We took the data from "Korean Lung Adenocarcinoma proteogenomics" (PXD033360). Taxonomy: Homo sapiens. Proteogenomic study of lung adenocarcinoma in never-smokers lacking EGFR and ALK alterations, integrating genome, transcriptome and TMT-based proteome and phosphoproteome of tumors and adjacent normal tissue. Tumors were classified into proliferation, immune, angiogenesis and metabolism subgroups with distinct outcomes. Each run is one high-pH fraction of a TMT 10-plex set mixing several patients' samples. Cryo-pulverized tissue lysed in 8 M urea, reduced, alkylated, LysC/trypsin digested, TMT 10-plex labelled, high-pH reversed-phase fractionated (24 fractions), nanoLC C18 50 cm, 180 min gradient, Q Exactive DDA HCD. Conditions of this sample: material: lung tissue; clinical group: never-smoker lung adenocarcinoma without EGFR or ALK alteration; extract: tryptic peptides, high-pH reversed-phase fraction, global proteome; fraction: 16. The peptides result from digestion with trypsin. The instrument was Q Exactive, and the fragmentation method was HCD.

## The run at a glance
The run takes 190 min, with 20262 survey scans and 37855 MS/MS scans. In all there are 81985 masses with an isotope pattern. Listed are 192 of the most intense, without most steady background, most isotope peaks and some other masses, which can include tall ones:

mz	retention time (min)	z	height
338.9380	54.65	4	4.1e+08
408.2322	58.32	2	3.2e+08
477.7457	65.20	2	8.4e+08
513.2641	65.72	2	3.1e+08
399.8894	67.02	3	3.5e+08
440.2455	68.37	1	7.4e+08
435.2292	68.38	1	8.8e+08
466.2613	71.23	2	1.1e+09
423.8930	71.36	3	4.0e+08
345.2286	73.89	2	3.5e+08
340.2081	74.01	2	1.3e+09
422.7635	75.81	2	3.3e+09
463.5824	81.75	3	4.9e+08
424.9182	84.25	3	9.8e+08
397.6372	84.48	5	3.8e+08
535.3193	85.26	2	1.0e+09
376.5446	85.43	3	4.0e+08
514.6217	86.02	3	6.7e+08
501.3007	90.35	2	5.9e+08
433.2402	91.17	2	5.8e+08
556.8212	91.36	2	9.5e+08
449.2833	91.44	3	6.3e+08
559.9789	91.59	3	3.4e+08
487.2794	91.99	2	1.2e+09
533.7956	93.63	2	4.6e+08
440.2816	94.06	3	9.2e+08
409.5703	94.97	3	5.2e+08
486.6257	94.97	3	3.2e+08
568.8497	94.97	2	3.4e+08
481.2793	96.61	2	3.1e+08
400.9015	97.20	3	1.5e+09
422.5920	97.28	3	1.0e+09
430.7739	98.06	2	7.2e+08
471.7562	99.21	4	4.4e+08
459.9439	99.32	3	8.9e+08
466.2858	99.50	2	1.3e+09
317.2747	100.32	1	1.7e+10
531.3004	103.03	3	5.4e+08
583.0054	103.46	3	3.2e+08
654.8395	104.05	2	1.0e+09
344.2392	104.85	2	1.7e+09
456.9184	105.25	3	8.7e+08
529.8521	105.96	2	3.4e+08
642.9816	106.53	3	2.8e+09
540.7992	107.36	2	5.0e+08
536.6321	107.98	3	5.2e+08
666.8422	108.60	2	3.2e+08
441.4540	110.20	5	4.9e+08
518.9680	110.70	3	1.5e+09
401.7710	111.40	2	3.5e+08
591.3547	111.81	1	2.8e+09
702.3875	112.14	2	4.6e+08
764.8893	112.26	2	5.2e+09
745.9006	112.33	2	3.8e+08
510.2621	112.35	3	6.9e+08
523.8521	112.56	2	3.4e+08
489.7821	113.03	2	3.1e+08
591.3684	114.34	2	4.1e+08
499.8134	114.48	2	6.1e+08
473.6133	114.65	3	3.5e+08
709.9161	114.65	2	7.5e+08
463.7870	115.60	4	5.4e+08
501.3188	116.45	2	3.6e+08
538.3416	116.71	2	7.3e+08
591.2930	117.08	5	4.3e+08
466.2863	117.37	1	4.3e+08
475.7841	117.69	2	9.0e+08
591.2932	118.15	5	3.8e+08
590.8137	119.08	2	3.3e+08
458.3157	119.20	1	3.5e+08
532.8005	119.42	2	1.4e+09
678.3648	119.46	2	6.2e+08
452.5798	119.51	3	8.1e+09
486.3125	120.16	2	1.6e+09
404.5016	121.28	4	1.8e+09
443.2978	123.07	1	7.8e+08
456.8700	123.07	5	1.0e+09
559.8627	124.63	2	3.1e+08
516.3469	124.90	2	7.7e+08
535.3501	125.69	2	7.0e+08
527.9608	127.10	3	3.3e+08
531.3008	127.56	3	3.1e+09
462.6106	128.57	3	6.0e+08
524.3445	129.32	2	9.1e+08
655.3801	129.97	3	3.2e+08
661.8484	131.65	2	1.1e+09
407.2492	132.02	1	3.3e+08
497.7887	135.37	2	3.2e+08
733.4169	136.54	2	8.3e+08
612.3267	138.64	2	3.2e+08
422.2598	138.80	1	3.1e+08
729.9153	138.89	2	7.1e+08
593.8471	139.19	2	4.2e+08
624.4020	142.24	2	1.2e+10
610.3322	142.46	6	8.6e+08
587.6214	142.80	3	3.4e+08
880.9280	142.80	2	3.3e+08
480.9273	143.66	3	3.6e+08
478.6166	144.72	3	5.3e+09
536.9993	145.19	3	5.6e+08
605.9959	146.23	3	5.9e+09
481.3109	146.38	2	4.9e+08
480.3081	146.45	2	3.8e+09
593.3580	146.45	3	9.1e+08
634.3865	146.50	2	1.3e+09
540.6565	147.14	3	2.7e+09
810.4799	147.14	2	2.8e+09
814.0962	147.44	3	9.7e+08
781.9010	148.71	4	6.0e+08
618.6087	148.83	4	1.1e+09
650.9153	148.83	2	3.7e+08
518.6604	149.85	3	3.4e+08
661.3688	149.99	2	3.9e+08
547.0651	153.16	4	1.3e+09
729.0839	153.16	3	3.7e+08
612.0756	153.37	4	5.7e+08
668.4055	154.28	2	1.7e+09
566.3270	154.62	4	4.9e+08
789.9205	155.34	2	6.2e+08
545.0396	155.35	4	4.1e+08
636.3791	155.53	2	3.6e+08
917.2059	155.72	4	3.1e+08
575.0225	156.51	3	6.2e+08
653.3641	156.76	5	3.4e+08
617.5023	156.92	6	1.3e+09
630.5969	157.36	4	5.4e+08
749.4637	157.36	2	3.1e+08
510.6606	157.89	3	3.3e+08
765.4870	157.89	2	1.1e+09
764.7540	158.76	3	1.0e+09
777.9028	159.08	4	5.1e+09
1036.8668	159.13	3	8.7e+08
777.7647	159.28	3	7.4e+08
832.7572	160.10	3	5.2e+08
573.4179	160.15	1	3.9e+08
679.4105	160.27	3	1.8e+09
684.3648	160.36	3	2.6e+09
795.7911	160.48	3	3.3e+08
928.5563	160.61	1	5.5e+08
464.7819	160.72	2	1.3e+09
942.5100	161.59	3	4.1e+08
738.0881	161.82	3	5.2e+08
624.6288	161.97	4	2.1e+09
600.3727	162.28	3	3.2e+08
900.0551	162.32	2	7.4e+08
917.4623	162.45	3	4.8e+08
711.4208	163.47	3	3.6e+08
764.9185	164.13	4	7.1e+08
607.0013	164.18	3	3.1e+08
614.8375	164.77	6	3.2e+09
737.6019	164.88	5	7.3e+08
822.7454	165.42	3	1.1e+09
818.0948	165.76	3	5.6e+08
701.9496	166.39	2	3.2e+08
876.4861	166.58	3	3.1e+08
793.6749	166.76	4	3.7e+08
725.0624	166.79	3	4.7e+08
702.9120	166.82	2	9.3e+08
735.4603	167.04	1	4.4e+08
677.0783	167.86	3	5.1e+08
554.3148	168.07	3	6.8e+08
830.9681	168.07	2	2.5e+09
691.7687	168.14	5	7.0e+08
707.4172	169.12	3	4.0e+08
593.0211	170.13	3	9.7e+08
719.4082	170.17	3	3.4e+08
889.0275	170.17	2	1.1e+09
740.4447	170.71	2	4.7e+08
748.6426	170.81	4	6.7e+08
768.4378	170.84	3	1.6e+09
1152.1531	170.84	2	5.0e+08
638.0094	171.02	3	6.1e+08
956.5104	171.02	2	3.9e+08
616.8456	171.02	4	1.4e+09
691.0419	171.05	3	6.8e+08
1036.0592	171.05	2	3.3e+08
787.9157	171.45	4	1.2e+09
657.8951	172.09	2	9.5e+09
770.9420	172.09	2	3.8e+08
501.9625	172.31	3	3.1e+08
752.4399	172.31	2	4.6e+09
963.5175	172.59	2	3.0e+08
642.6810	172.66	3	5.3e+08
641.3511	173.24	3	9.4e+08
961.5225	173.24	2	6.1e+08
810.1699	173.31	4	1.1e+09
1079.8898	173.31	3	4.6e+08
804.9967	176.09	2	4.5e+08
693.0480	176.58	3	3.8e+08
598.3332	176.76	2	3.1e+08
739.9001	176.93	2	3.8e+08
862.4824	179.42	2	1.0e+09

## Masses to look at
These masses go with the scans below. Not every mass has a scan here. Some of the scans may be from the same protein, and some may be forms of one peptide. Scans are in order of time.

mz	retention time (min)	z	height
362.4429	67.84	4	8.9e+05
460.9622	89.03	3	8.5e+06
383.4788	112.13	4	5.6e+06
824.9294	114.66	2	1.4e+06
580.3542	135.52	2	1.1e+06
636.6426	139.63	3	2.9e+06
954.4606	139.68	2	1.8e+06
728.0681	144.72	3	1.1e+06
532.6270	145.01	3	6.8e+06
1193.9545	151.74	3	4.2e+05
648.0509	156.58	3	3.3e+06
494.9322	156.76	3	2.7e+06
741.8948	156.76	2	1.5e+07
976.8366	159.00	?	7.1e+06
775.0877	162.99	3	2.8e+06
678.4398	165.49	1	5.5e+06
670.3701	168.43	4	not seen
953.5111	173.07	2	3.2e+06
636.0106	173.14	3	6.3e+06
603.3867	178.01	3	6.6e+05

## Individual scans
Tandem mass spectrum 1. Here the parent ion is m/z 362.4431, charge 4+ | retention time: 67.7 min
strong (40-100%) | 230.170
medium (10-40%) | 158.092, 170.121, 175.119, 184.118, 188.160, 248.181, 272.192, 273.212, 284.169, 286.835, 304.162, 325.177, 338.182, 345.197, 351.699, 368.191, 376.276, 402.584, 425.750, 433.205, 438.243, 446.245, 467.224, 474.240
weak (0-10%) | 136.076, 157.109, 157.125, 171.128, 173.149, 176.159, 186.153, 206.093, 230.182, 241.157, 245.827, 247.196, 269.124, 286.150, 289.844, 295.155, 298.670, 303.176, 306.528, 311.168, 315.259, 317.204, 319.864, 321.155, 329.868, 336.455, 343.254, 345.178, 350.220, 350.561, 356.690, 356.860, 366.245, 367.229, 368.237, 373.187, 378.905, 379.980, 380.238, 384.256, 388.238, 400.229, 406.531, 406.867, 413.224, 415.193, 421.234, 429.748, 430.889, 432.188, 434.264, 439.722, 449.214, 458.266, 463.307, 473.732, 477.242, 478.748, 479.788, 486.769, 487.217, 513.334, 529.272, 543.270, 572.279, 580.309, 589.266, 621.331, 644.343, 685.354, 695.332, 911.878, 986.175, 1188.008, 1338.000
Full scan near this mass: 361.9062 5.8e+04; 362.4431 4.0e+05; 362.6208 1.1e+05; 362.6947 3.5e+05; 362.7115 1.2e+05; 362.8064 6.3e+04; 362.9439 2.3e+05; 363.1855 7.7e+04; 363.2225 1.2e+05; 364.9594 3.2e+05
Explained peaks:
175.119 y1 +R
304.162 y2 +E
433.205 y3 +E
295.155 y4(2+) +R
351.699 y5(2+) +L
429.748 y6(2+) +R
286.835 y6(3+)
325.177 y7(3+) +D
368.191 y8(3+) +E
345.197 b1 +(+229.16)-D
474.240 b2 +E
589.266 b3 +D
373.187 b4(2+) +R
157.109 y1-H2O
158.092 y1-NH3
286.150 y2-H2O
415.193 y3-H2O
572.279 y4-NH3
421.234 y6-NH3(2+)
478.748 y7-NH3(2+)
543.270 y8-NH3(2+)
317.204 a1
446.245 a2
230.170 tag ion
Sequence: (+229.16)-DEDRLREER
Confidence: 99%
From: Epsin-1 (EPN1, Q9Y6I3)

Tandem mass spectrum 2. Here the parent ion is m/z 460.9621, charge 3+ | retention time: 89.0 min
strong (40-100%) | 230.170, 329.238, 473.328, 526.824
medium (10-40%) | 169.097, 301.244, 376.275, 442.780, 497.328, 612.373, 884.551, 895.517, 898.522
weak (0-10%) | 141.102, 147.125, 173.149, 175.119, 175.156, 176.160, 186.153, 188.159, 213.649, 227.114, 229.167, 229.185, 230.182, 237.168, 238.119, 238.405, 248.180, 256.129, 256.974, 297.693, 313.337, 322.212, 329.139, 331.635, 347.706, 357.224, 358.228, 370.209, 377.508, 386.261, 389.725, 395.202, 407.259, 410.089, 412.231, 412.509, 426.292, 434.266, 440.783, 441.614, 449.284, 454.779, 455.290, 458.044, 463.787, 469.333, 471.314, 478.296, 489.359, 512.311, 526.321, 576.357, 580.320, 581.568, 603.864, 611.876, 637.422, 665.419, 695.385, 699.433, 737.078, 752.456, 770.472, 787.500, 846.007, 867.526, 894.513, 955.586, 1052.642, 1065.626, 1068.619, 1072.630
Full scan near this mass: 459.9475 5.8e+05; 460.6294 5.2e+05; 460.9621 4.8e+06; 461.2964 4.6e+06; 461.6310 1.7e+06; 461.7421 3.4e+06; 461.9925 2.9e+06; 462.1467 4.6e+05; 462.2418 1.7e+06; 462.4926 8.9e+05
Explained peaks:
376.275 y1 +K(+229.16)
473.328 y2 +P
237.168 y2(2+)
787.500 y5 +ASR
884.551 y6 +P
442.780 y6(2+)
955.586 y7 +A
478.296 y7(2+)
1052.642 y8 +P
526.824 y8(2+)
329.238 b1 +(+229.16)-V
426.292 b2 +P
497.328 b3 +A
665.419 b5 +PA
752.456 b6 +S
454.779 b7(2+) +R
699.433 y4-NH3
770.472 y5-NH3
867.526 y6-NH3
434.266 y6-NH3(2+)
301.244 a1
469.333 a3
637.422 a5
455.290 precursor-NH3(3+)
141.102 internal-PA-CO
169.097 internal-PA
238.119 internal-PAS-H2O
256.129 internal-PAS
412.231 internal-PASR
580.320 internal-PAPASR
230.170 tag ion
Sequence: (+229.16)-VPAPASRPK(+229.16)
Confidence: 99%
From: Rho guanine nucleotide exchange factor 1 (ARHGEF1, Q92888)

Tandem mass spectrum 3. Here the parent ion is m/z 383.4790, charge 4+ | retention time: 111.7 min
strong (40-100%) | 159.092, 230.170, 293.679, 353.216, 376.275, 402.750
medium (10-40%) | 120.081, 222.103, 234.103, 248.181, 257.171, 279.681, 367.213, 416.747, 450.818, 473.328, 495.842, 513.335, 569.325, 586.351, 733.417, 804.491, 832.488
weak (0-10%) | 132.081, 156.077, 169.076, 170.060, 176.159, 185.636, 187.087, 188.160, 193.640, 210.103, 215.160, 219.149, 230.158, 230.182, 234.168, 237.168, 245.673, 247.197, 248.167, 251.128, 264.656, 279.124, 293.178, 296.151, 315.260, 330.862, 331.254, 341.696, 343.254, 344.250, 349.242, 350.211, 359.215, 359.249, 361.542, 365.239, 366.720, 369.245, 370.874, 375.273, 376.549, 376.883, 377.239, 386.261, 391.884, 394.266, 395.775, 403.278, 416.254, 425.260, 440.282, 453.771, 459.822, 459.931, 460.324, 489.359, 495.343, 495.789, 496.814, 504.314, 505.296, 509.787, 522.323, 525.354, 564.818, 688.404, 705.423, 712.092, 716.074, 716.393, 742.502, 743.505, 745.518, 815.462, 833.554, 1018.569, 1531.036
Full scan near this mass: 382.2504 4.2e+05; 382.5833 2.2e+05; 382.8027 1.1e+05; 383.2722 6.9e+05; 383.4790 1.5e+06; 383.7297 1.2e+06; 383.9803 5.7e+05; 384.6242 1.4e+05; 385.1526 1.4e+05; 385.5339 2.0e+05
Explained peaks:
376.275 y1 +K(+229.16)
513.335 y2 +H
257.171 y2(2+)
350.211 y3(2+) +W
193.640 b1(2+) +(+229.16)-R
586.351 b3 +AE
293.679 b3(2+)
733.417 b4 +F
367.213 b4(2+)
832.488 b5 +V
416.747 b5(2+)
1018.569 b6 +W
509.787 b6(2+)
359.249 y1-NH3
341.696 y3-NH3(2+)
440.282 b2-NH3
569.325 b3-NH3
716.393 b4-NH3
815.462 b5-NH3
705.423 a4
804.491 a5
120.081 imm. F
159.092 imm. W
230.170 tag ion
Sequence: (+229.16)-RAEFVWHK(+229.16)
Confidence: 99%
From: Sorting nexin-4 (SNX4, O95219)

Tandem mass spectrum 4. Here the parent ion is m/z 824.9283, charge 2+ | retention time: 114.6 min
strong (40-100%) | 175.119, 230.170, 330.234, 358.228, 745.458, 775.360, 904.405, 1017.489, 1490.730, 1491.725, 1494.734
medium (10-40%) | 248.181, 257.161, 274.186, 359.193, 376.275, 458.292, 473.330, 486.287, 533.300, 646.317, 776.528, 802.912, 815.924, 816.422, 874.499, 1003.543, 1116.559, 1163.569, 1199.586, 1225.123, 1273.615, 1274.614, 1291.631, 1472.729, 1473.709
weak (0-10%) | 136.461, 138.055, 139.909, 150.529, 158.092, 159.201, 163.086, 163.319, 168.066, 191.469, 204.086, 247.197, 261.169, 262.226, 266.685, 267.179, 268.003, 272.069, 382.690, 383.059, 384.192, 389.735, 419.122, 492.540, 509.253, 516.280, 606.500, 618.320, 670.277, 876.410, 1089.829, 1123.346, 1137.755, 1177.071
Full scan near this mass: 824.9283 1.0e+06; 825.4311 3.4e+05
Explained peaks:
175.119 y1 +R
274.186 y2 +V
533.300 y5 +TGT
745.458 y7 +LV
874.499 y8 +E
1003.543 y9 +E
1163.569 y10 +C(+57.02)
1291.631 y11 +Q
358.228 b1 +(+229.16)-Q
486.287 b2 +Q
646.317 b3 +C(+57.02)
775.360 b4 +E
904.405 b5 +E
1017.489 b6 +L
1116.559 b7 +V
1274.614 b9 +TG
158.092 y1-NH3
257.161 y2-NH3
516.280 y5-NH3
1273.615 y11-H2O
1199.586 b8-H2O
330.234 a1
458.292 a2
618.320 a3
876.410 a5
815.924 precursor-H2O(2+)
816.422 precursor-NH3(2+)
359.193 internal-VTGT
419.122 internal-C(+57.02)EE
230.170 tag ion
Sequence: (+229.16)-QQC(+57.02)EELVTGTVR
Confidence: 99%
From: Sorting nexin-4 (SNX4, O95219)

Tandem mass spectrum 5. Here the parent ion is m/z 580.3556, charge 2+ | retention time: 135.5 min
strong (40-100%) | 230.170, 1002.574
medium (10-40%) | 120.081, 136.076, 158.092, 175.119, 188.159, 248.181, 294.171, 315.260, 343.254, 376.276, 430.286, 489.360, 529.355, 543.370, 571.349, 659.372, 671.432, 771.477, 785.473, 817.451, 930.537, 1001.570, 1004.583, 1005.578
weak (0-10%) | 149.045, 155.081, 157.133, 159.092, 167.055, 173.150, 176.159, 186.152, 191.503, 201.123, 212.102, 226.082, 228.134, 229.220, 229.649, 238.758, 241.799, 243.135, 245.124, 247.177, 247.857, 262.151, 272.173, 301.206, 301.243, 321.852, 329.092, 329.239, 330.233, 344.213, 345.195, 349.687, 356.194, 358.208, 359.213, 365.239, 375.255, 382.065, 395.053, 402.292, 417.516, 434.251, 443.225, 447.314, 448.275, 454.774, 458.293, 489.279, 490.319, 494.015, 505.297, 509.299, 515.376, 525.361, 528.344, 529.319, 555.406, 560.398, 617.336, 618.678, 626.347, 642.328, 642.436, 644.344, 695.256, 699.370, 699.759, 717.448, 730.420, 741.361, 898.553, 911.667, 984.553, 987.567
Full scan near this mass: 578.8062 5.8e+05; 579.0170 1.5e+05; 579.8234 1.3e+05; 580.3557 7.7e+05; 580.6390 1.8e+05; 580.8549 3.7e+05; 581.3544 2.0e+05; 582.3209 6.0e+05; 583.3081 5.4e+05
Explained peaks:
175.119 y1 +R
262.151 y2 +S
489.279 y4 +NL
617.336 y5 +Q
730.420 y6 +L
817.451 y7 +S
343.254 b1 +(+229.16)-L
430.286 b2 +S
543.370 b3 +L
671.432 b4 +Q
785.473 b5 +N
898.553 b6 +L
158.092 y1-NH3
245.124 y2-NH3
358.208 y3-NH3
525.361 b3-H2O
315.260 a1
402.292 a2
515.376 a3
571.349 precursor-H2O(2+)
356.194 internal-LQN
443.225 internal-SLQN
230.170 tag ion
Sequence: (+229.16)-LSLQNLSR
Confidence: 99%
From: WD repeat- and FYVE domain-containing protein 4 (WDFY4, Q6ZS81)

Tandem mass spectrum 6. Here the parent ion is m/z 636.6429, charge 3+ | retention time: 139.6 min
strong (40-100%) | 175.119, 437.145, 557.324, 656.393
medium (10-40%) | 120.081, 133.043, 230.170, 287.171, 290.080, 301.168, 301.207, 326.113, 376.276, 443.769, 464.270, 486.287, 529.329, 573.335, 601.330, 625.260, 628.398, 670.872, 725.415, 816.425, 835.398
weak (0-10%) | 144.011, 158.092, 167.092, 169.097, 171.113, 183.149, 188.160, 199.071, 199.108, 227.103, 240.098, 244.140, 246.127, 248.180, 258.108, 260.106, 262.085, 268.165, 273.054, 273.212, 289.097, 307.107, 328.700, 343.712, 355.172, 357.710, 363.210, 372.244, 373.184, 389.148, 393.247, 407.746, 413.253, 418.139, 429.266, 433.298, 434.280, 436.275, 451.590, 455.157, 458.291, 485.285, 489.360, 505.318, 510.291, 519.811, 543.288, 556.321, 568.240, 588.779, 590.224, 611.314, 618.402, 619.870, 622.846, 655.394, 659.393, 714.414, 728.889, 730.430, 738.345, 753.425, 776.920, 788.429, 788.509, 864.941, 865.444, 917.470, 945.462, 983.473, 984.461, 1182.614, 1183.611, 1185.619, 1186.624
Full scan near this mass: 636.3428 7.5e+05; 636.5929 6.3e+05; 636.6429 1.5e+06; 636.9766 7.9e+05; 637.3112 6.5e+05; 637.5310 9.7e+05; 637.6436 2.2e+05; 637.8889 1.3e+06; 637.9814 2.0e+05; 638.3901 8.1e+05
Explained peaks:
175.119 y1 +R
326.113 y2 +C(+47.98)
455.157 y3 +E
568.240 y4 +L
625.260 y5 +G
738.345 y6 +L
835.398 y7 +P
301.207 b1 +(+229.16)-A
372.244 b2 +A
429.266 b3 +G
486.287 b4 +G
557.324 b5 +A
656.393 b6 +V
816.425 b7 +C(+57.02)
945.462 b8 +E
158.092 y1-NH3
437.145 y3-H2O
273.212 a1
458.291 a4
529.329 a5
628.398 a6
788.429 a7
917.470 a8
171.113 internal-AV
240.098 internal-EQ-H2O
258.108 internal-EQ
260.106 internal-VC(+57.02)
262.085 internal-C(+57.02)E-CO
268.165 internal-PLG
290.080 internal-C(+57.02)E
389.148 internal-VC(+57.02)E
418.139 internal-C(+57.02)EQ
510.291 internal-PLGLE
133.043 imm. C(cam)
230.170 tag ion
Sequence: (+229.16)-AAGGAVC(+57.02)EQPLGLEC(+47.98)R
Confidence: 90%
From: Mucin-5B (MUC5B, Q9HC84)

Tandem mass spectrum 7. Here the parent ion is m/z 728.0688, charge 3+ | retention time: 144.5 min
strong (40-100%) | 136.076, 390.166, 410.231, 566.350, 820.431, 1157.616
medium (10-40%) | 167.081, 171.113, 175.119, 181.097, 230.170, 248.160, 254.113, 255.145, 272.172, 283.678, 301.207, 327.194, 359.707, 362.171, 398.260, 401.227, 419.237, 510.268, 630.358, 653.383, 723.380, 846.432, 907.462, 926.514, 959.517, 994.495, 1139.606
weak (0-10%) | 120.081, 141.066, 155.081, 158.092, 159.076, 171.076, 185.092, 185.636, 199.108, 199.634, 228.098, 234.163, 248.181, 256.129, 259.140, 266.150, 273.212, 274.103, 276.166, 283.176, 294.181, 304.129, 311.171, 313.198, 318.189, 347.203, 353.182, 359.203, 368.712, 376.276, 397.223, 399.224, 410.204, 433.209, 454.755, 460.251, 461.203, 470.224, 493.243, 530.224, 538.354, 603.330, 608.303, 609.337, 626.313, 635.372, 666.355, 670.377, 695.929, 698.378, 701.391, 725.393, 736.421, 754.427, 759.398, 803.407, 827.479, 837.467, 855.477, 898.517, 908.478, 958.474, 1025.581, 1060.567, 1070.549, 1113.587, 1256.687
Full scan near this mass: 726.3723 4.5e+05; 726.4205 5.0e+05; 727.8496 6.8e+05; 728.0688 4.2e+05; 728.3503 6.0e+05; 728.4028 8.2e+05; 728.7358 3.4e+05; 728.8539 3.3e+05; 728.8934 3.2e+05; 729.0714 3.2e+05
Explained peaks:
175.119 y1 +R
272.172 y2 +P
359.203 y3 +S
460.251 y4 +T
630.358 y6 +GL
759.398 y7 +E
846.432 y8 +S
959.517 y9 +L
1060.567 y10 +T
1157.616 y11 +P
1256.687 y12 +V
301.207 b1 +(+229.16)-A
398.260 b2 +P
566.350 b4 +PA
653.383 b5 +S
754.427 b6 +T
855.477 b7 +T
926.514 b8 +A
1025.581 b9 +V
158.092 y1-NH3
255.145 y2-NH3
1139.606 y11-H2O
635.372 b5-H2O
736.421 b6-H2O
837.467 b7-H2O
273.212 a1
538.354 a4
827.479 a7
898.517 a8
256.129 internal-PAS
266.150 internal-PPA
274.103 internal-SEG
353.182 internal-PPAS
399.224 internal-PTLS
230.170 tag ion
Sequence: (+229.16)-APPASTTAVPTLSEGLTSPR
Confidence: 99%
From: Mucin-5B (MUC5B, Q9HC84)

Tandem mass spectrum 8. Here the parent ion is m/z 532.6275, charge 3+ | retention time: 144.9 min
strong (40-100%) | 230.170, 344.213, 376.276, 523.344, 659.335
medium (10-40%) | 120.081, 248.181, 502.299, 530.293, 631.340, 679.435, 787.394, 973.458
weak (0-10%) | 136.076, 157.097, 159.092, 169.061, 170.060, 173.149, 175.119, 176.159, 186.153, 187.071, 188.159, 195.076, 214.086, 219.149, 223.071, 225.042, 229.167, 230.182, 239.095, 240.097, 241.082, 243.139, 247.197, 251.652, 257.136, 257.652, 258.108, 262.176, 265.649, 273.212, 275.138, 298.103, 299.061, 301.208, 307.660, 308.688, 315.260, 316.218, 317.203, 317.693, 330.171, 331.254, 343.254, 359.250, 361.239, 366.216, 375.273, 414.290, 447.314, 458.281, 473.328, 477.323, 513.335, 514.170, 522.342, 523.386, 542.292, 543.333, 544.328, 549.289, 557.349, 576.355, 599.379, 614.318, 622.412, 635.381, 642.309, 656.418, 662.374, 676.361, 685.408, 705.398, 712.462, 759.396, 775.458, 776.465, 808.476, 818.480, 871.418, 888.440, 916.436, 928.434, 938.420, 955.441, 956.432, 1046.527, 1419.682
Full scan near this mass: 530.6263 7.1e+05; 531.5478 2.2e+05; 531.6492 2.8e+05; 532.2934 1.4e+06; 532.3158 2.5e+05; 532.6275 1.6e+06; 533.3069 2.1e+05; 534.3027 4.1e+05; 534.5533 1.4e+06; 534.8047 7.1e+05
Explained peaks:
376.276 y1 +K(+229.16)
523.344 y2 +F
262.176 y2(2+)
622.412 y3 +V
679.435 y4 +G
808.476 y5 +E
344.213 b1 +(+229.16)-N
530.293 b2 +W
659.335 b3 +E
787.394 b4 +Q
916.436 b5 +E
973.458 b6 +G
359.250 y1-NH3
642.309 b3-NH3
955.441 b6-H2O
956.432 b6-NH3
316.218 a1
502.299 a2
631.340 a3
759.396 a4
888.440 a5
157.097 internal-GV
169.061 internal-EG-H2O
187.071 internal-EG
240.097 internal-EQ-H2O
258.108 internal-EQ
120.081 imm. F
159.092 imm. W
230.170 tag ion
Sequence: (+229.16)-NWEQEGVFK(+229.16) with an M+1 precursor
Confidence: 99%
From: Mucin-5B (MUC5B, Q9HC84)

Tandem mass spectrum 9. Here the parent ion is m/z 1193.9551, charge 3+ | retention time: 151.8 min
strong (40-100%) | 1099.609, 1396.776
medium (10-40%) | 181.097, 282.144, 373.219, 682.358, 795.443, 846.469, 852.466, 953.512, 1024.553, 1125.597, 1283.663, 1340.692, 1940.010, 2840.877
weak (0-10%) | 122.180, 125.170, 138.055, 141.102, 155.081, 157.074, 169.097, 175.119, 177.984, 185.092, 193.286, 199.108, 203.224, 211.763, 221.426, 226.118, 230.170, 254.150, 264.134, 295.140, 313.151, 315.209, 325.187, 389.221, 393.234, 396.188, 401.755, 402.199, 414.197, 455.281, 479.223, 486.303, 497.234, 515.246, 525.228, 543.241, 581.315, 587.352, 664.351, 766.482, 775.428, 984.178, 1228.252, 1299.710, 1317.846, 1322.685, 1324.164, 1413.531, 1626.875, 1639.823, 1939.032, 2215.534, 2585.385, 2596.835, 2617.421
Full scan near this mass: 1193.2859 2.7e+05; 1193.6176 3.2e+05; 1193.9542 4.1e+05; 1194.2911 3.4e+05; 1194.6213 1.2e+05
Explained peaks:
175.119 y1 +R
373.219 y3 +PT
486.303 y4 +L
587.352 y5 +T
775.428 y7 +TS
846.469 y8 +A
1099.609 y11 +PGV
1299.710 y13 +TV
1396.776 y14 +P
1626.875 y16 +TE
1939.032 y20
393.234 b1 +(+229.16)-Y
581.315 b3 +TS
682.358 b4 +T
795.443 b5 +L
852.466 b6 +G
953.512 b7 +T
1024.553 b8 +A
1125.597 b9 +T
1283.663 b11 +TG
1340.692 b12 +G
1639.823 b15 +PTT
664.351 b4-H2O
1322.685 b12-H2O
141.102 internal-PA-CO
155.081 internal-GP
169.097 internal-PA
181.097 internal-PT-H2O
199.108 internal-PT
226.118 internal-PAG
254.150 internal-VPG
313.151 internal-TGGP
325.187 internal-PGVA
414.197 internal-PAGST
543.241 internal-PAGSTE
230.170 tag ion
Sequence: (+229.16)-YTSTLGTATTGGPTTPAGSTEPTVPGVATSTLPTR with an M+2 precursor
Confidence: 99%
From: Mucin-5B (MUC5B, Q9HC84)

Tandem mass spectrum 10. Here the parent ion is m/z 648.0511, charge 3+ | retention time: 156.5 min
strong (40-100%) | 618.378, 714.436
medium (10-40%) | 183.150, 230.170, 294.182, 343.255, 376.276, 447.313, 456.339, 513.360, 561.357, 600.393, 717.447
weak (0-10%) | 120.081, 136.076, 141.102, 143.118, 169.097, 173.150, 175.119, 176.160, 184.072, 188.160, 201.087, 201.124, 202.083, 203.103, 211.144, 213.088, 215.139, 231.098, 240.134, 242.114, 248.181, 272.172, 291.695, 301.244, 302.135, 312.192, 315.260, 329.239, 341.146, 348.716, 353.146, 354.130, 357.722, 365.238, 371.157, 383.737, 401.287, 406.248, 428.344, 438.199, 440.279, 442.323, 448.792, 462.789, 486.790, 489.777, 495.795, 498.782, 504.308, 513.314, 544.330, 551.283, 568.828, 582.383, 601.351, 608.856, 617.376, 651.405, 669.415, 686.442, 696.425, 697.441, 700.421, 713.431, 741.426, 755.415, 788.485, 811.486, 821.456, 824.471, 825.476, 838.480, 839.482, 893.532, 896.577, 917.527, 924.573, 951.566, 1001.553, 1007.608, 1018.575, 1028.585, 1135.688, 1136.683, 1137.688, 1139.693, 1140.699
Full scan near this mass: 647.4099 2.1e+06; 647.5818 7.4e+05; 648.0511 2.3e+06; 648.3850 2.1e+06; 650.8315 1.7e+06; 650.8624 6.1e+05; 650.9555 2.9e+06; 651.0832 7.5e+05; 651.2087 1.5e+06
Explained peaks:
376.276 y1 +K(+229.16)
447.313 y2 +A
561.357 y3 +N
618.378 y4 +G
717.447 y5 +V
788.485 y6 +A
917.527 y7 +E
1018.575 y8 +T
329.239 b1 +(+229.16)-V
442.323 b2 +L
513.360 b3 +A
600.393 b4 +S
714.436 b5 +N
811.486 b6 +P
924.573 b7 +I
544.330 y3-NH3
601.351 y4-NH3
700.421 y5-NH3
1001.553 y8-NH3
582.383 b4-H2O
696.425 b5-H2O
1007.608 b8-H2O
301.244 a1
686.442 a5
896.577 a7
183.150 internal-PI-CO
184.072 internal-SN-H2O
201.087 internal-EA
202.083 internal-SN
203.103 internal-TE-CO
211.144 internal-PI
213.088 internal-TE-H2O
215.139 internal-IT
231.098 internal-TE
294.182 internal-PIT-H2O
302.135 internal-TEA
312.192 internal-PIT
230.170 tag ion
Sequence: (+229.16)-VLASNPITEAVGNAK(+229.16)
Confidence: 99%
From: Unconventional myosin-Vc (MYO5C, Q9NQX4)

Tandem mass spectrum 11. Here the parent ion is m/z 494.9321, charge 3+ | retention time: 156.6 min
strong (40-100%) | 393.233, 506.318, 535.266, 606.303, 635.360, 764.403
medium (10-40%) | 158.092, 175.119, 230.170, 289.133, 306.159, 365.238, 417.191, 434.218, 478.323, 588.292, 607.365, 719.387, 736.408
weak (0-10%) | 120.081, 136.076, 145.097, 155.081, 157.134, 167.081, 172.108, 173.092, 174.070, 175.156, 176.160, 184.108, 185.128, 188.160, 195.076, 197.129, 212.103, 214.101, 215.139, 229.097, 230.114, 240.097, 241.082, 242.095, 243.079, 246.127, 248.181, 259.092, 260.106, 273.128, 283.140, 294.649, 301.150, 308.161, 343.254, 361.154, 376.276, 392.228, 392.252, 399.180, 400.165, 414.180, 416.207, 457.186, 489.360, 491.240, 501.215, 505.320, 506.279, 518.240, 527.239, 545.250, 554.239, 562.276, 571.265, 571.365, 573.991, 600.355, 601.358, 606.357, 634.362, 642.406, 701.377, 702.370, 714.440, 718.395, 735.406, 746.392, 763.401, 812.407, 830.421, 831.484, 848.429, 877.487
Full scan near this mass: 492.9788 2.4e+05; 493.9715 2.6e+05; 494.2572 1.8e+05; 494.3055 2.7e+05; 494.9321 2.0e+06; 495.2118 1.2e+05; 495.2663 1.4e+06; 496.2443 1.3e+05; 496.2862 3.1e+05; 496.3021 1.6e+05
Explained peaks:
175.119 y1 +R
306.159 y2 +M
434.218 y3 +Q
535.266 y4 +T
606.303 y5 +A
719.387 y6 +I
848.429 y7 +E
393.233 b1 +(+229.16)-Y
506.318 b2 +L
635.360 b3 +E
764.403 b4 +E
877.487 b5 +I
158.092 y1-NH3
289.133 y2-NH3
417.191 y3-NH3
518.240 y4-NH3
588.292 y5-H2O
294.649 y5-H2O(2+)
701.377 y6-H2O
830.421 y7-H2O
416.207 y7-NH3(2+)
746.392 b4-H2O
365.238 a1
478.323 a2
607.365 a3
736.408 a4
145.097 internal-AT-CO
155.081 internal-AT-H2O
157.134 internal-IA-CO
173.092 internal-AT
185.128 internal-IA
212.103 internal-TQ-H2O
230.114 internal-TQ
241.082 internal-EE-H2O
259.092 internal-EE
260.106 internal-QM
283.140 internal-ATQ-H2O
301.150 internal-ATQ
361.154 internal-TQM
136.076 imm. Y
230.170 tag ion
Sequence: (+229.16)-YLEEIATQMR
Confidence: 99%
From: ATP-dependent 6-phosphofructokinase, platelet type (PFKP, Q01813)

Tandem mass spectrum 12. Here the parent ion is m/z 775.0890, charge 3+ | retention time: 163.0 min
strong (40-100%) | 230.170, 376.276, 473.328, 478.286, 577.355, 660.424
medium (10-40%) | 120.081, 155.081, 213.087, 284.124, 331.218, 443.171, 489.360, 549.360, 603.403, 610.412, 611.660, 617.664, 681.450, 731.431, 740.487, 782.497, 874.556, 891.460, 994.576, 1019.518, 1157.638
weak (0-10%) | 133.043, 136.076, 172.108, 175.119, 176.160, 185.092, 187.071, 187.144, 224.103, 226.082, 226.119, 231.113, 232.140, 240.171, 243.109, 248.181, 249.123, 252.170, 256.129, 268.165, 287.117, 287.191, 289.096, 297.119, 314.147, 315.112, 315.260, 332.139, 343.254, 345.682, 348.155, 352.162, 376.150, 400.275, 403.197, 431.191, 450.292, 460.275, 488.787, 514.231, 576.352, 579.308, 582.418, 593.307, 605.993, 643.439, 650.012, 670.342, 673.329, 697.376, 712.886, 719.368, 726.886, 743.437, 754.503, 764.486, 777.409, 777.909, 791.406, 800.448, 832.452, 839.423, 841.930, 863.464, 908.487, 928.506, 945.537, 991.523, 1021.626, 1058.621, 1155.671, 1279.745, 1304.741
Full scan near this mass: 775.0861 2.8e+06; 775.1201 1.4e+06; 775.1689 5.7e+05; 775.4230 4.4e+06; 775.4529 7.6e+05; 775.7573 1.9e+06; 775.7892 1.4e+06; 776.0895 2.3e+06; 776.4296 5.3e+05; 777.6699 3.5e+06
Explained peaks:
376.276 y1 +K(+229.16)
489.360 y2 +I
603.403 y3 +N
660.424 y4 +G
874.556 y6 +TL
1021.626 y7 +F
1304.741 y10 +PGE
331.218 b1 +(+229.16)-T
478.286 b2 +F
577.355 b3 +V
731.431 b5 +PG
891.460 b6 +C(+57.02)
1019.518 b7 +Q
460.275 b2-H2O
450.292 a2
549.360 a3
863.464 a6
991.523 a7
284.124 internal-PGE
315.112 internal-PGC(+57.02)
431.191 internal-PGEF
443.171 internal-PGC(+57.02)Q
120.081 imm. F
133.043 imm. C(cam)
230.170 tag ion
Sequence: (+229.16)-TFVPGC(+57.02)QPGEFTLGNIK(+229.16)
Confidence: 99%
From: Neutrophil gelatinase-associated lipocalin (LCN2, P80188)

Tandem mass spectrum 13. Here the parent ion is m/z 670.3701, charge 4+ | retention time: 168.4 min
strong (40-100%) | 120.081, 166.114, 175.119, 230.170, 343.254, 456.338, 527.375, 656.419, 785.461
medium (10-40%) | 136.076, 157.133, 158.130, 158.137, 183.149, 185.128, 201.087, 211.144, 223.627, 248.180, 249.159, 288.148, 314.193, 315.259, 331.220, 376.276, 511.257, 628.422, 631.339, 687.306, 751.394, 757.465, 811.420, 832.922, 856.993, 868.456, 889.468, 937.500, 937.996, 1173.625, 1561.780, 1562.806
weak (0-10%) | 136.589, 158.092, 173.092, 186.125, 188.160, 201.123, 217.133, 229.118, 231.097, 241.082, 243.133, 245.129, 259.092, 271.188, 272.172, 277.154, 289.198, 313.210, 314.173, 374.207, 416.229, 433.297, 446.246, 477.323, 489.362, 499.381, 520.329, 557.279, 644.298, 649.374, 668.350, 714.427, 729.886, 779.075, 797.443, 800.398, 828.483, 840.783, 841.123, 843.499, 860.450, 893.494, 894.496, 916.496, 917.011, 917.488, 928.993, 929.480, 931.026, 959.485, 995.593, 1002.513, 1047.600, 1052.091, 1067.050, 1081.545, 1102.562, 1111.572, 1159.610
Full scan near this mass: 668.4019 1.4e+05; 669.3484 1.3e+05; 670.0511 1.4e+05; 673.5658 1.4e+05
Explained peaks:
175.119 y1 +R
331.220 y2 +R
166.114 y2(2+)
446.246 y3 +D
223.627 y3(2+)
288.148 y4(2+) +E
511.257 y8(2+)
631.339 y15(3+)
343.254 b1 +(+229.16)-I
456.338 b2 +L
527.375 b3 +A
656.419 b4 +E
785.461 b5 +E
995.593 b7 +PI
714.427 b10(2+) +YIR
828.483 b12(2+) +VE
856.993 b13(2+) +G
1173.625 b18(2+)
158.092 y1-NH3
313.210 y2-H2O
314.193 y2-NH3
557.279 y4-H2O
687.306 y5-NH3
751.394 y12-NH3(2+)
832.922 y13-NH3(2+)
889.468 y14-NH3(2+)
937.500 y15-H2O(2+)
937.996 y15-NH3(2+)
1002.513 y16-NH3(2+)
1102.562 y18-NH3(2+)
315.259 a1
499.381 a3
628.422 a4
757.465 a5
157.133 internal-LA-CO
173.092 internal-AE-CO
183.149 internal-PI-CO
185.128 internal-LA
201.087 internal-AE
201.123 internal-VE-CO
211.144 internal-PI
229.118 internal-VE
231.097 internal-EE-CO
241.082 internal-EE-H2O
243.133 internal-LE
249.159 internal-IY-CO
259.092 internal-EE
277.154 internal-IY
314.173 internal-LAE
374.207 internal-PIY
120.081 imm. F
136.076 imm. Y
230.170 tag ion
Sequence: (+229.16)-ILAEEPIYIRVEGFLEEDRR with an M+2 precursor
Confidence: 99%
From: NACHT, LRR and PYD domains-containing protein 2 (NLRP2, Q9NX02)

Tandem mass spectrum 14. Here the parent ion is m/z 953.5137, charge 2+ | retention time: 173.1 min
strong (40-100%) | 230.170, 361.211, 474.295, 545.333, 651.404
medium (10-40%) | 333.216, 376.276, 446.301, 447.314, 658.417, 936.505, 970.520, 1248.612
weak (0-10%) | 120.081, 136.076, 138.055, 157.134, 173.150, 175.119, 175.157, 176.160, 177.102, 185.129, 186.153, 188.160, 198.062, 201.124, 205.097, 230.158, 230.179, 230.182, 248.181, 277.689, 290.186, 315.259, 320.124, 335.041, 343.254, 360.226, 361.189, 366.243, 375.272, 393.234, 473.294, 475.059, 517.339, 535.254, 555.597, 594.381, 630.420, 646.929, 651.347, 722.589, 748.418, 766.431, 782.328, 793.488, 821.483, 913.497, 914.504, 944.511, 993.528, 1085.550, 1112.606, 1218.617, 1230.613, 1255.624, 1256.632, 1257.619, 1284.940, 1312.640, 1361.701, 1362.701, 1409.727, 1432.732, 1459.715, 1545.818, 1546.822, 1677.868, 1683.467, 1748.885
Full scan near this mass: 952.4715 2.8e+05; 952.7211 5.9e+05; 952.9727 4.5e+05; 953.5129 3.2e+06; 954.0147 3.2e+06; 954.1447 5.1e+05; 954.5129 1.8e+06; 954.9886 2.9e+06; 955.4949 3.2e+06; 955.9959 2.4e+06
Explained peaks:
376.276 y1 +K(+229.16)
447.314 y2 +A
594.381 y3 +F
651.404 y4 +G
766.431 y5 +D
913.497 y6 +F
970.520 y7 +G
1085.550 y8 +D
1248.612 y9 +Y
1361.701 y10 +I
1432.732 y11 +A
1545.818 y12 +L
361.211 b1 +(+229.16)-M
474.295 b2 +L
545.333 b3 +A
658.417 b4 +I
821.483 b5 +Y
936.505 b6 +D
993.528 b7 +G
1255.624 b9 +FD
1312.640 b10 +G
1459.715 b11 +F
748.418 y5-H2O
333.216 a1
446.301 a2
517.339 a3
630.420 a4
793.488 a5
944.511 precursor-H2O(2+)
157.134 internal-LA-CO
177.102 internal-GF-CO
185.129 internal-LA
205.097 internal-GF
320.124 internal-DGF
120.081 imm. F
136.076 imm. Y
230.170 tag ion
914.504 y6+i
1256.632 b9+i
1546.822 y12+i
Sequence: (+229.16)-MLAIYDGFDGFAK(+229.16)
Confidence: 99%
From: ATP-dependent 6-phosphofructokinase, platelet type (PFKP, Q01813)

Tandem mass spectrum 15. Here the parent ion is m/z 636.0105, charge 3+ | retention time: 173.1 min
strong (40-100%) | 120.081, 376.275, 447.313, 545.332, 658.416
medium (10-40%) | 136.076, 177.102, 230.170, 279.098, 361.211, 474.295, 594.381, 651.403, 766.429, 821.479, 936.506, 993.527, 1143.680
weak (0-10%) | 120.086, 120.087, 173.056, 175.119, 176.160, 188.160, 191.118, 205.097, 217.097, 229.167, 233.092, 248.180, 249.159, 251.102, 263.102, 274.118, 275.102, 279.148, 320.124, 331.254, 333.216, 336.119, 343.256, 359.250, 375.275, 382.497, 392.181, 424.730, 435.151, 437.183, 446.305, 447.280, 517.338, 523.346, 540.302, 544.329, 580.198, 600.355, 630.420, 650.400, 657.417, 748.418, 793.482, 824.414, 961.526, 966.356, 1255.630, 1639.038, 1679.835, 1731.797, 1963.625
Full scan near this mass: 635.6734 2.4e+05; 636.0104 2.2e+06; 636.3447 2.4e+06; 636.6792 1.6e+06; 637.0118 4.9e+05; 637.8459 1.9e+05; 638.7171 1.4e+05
The same neutral mass as scan 14, in a different charge state and at about the same time. Shared peaks include scan 14's b6, b7, b9, y1, y2, y3, y4 and y5.
Explained peaks:
376.275 y1 +K(+229.16)
447.313 y2 +A
594.381 y3 +F
651.403 y4 +G
766.429 y5 +D
361.211 b1 +(+229.16)-M
474.295 b2 +L
545.332 b3 +A
658.416 b4 +I
821.479 b5 +Y
936.506 b6 +D
993.527 b7 +G
1255.630 b9 +FD
359.250 y1-NH3
748.418 y5-H2O
333.216 a1
517.338 a3
630.420 a4
793.482 a5
173.056 internal-DG
177.102 internal-GF-CO
205.097 internal-GF
251.102 internal-YD-CO
263.102 internal-FD
279.098 internal-YD
320.124 internal-DGF
336.119 internal-YDG
392.181 internal-IYD
435.151 internal-DGFD
120.081 imm. F
136.076 imm. Y
230.170 tag ion
Sequence: (+229.16)-MLAIYDGFDGFAK(+229.16)
Confidence: 99%
From: ATP-dependent 6-phosphofructokinase, platelet type (PFKP, Q01813)

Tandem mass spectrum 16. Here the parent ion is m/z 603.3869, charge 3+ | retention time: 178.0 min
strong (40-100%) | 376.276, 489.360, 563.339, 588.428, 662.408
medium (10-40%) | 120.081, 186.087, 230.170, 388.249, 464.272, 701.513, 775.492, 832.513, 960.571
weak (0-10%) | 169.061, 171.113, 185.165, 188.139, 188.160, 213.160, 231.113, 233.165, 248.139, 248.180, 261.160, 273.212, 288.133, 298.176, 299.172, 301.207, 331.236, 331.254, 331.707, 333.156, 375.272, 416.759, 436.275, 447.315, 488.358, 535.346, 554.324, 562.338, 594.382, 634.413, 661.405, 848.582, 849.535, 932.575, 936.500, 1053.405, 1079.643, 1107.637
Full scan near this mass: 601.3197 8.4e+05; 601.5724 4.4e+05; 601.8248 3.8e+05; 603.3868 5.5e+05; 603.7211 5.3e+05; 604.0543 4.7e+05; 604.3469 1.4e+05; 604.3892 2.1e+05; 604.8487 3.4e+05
Explained peaks:
376.276 y1 +K(+229.16)
489.360 y2 +L
588.428 y3 +V
701.513 y4 +L
848.582 y5 +F
301.207 b1 +(+229.16)-A
464.272 b2 +Y
563.339 b3 +V
662.408 b4 +V
775.492 b5 +L
832.513 b6 +G
960.571 b7 +Q
1107.637 b8 +F
273.212 a1
436.275 a2
535.346 a3
634.413 a4
932.575 a7
1079.643 a8
171.113 internal-LG
185.165 internal-VL-CO
186.087 internal-GQ
213.160 internal-VL
233.165 internal-FL-CO
261.160 internal-FL
299.172 internal-LGQ
333.156 internal-GQF
120.081 imm. F
230.170 tag ion
Sequence: (+229.16)-AYVVLGQFLVLK(+229.16)
Confidence: 99%
From: Barrier-to-autointegration factor (BANF1, O75531)

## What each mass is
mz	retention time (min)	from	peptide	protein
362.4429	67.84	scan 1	(+229.16)-DEDRLREER	EPN1
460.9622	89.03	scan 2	(+229.16)-VPAPASRPK(+229.16)	ARHGEF1
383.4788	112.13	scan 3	(+229.16)-RAEFVWHK(+229.16)	SNX4
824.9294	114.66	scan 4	(+229.16)-QQC(+57.02)EELVTGTVR	SNX4
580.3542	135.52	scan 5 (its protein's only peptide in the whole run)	(+229.16)-LSLQNLSR	WDFY4 (rests on one peptide)
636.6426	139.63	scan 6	(+229.16)-AAGGAVC(+57.02)EQPLGLEC(+47.98)R	MUC5B
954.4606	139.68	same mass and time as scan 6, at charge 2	(+229.16)-AAGGAVC(+57.02)EQPLGLEC(+47.98)R	MUC5B
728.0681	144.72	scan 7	(+229.16)-APPASTTAVPTLSEGLTSPR	MUC5B
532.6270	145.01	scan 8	(+229.16)-NWEQEGVFK(+229.16) with an M+1 precursor	MUC5B
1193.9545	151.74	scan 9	(+229.16)-YTSTLGTATTGGPTTPAGSTEPTVPGVATSTLPTR with an M+2 precursor	MUC5B
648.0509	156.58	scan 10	(+229.16)-VLASNPITEAVGNAK(+229.16)	MYO5C
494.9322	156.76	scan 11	(+229.16)-YLEEIATQMR	PFKP
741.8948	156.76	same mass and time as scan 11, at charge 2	(+229.16)-YLEEIATQMR	PFKP
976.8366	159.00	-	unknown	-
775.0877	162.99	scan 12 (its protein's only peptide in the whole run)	(+229.16)-TFVPGC(+57.02)QPGEFTLGNIK(+229.16)	LCN2 (rests on one peptide)
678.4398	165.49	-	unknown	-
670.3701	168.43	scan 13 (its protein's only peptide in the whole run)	(+229.16)-ILAEEPIYIRVEGFLEEDRR with an M+2 precursor	NLRP2 (rests on one peptide)
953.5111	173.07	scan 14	(+229.16)-MLAIYDGFDGFAK(+229.16)	PFKP
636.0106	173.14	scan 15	(+229.16)-MLAIYDGFDGFAK(+229.16)	PFKP
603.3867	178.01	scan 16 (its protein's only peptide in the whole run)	(+229.16)-AYVVLGQFLVLK(+229.16)	BANF1 (rests on one peptide)

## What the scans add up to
- Scans 3 and 4: 2 peptides of Sorting nexin-4 (SNX4, O95219). These scans cover residues 133-140 and 340-351 of its 450 residues.
- Scans 6, 7, 8 and 9: 4 peptides of Mucin-5B (MUC5B, Q9HC84). These scans cover residues 1578-1586, 1642-1696 and 2346-2361 of its 5762 residues.
- Scans 11, 14 and 15: 2 peptides of ATP-dependent 6-phosphofructokinase, platelet type (PFKP, Q01813). These scans cover residues 443-455 and 487-496 of its 784 residues.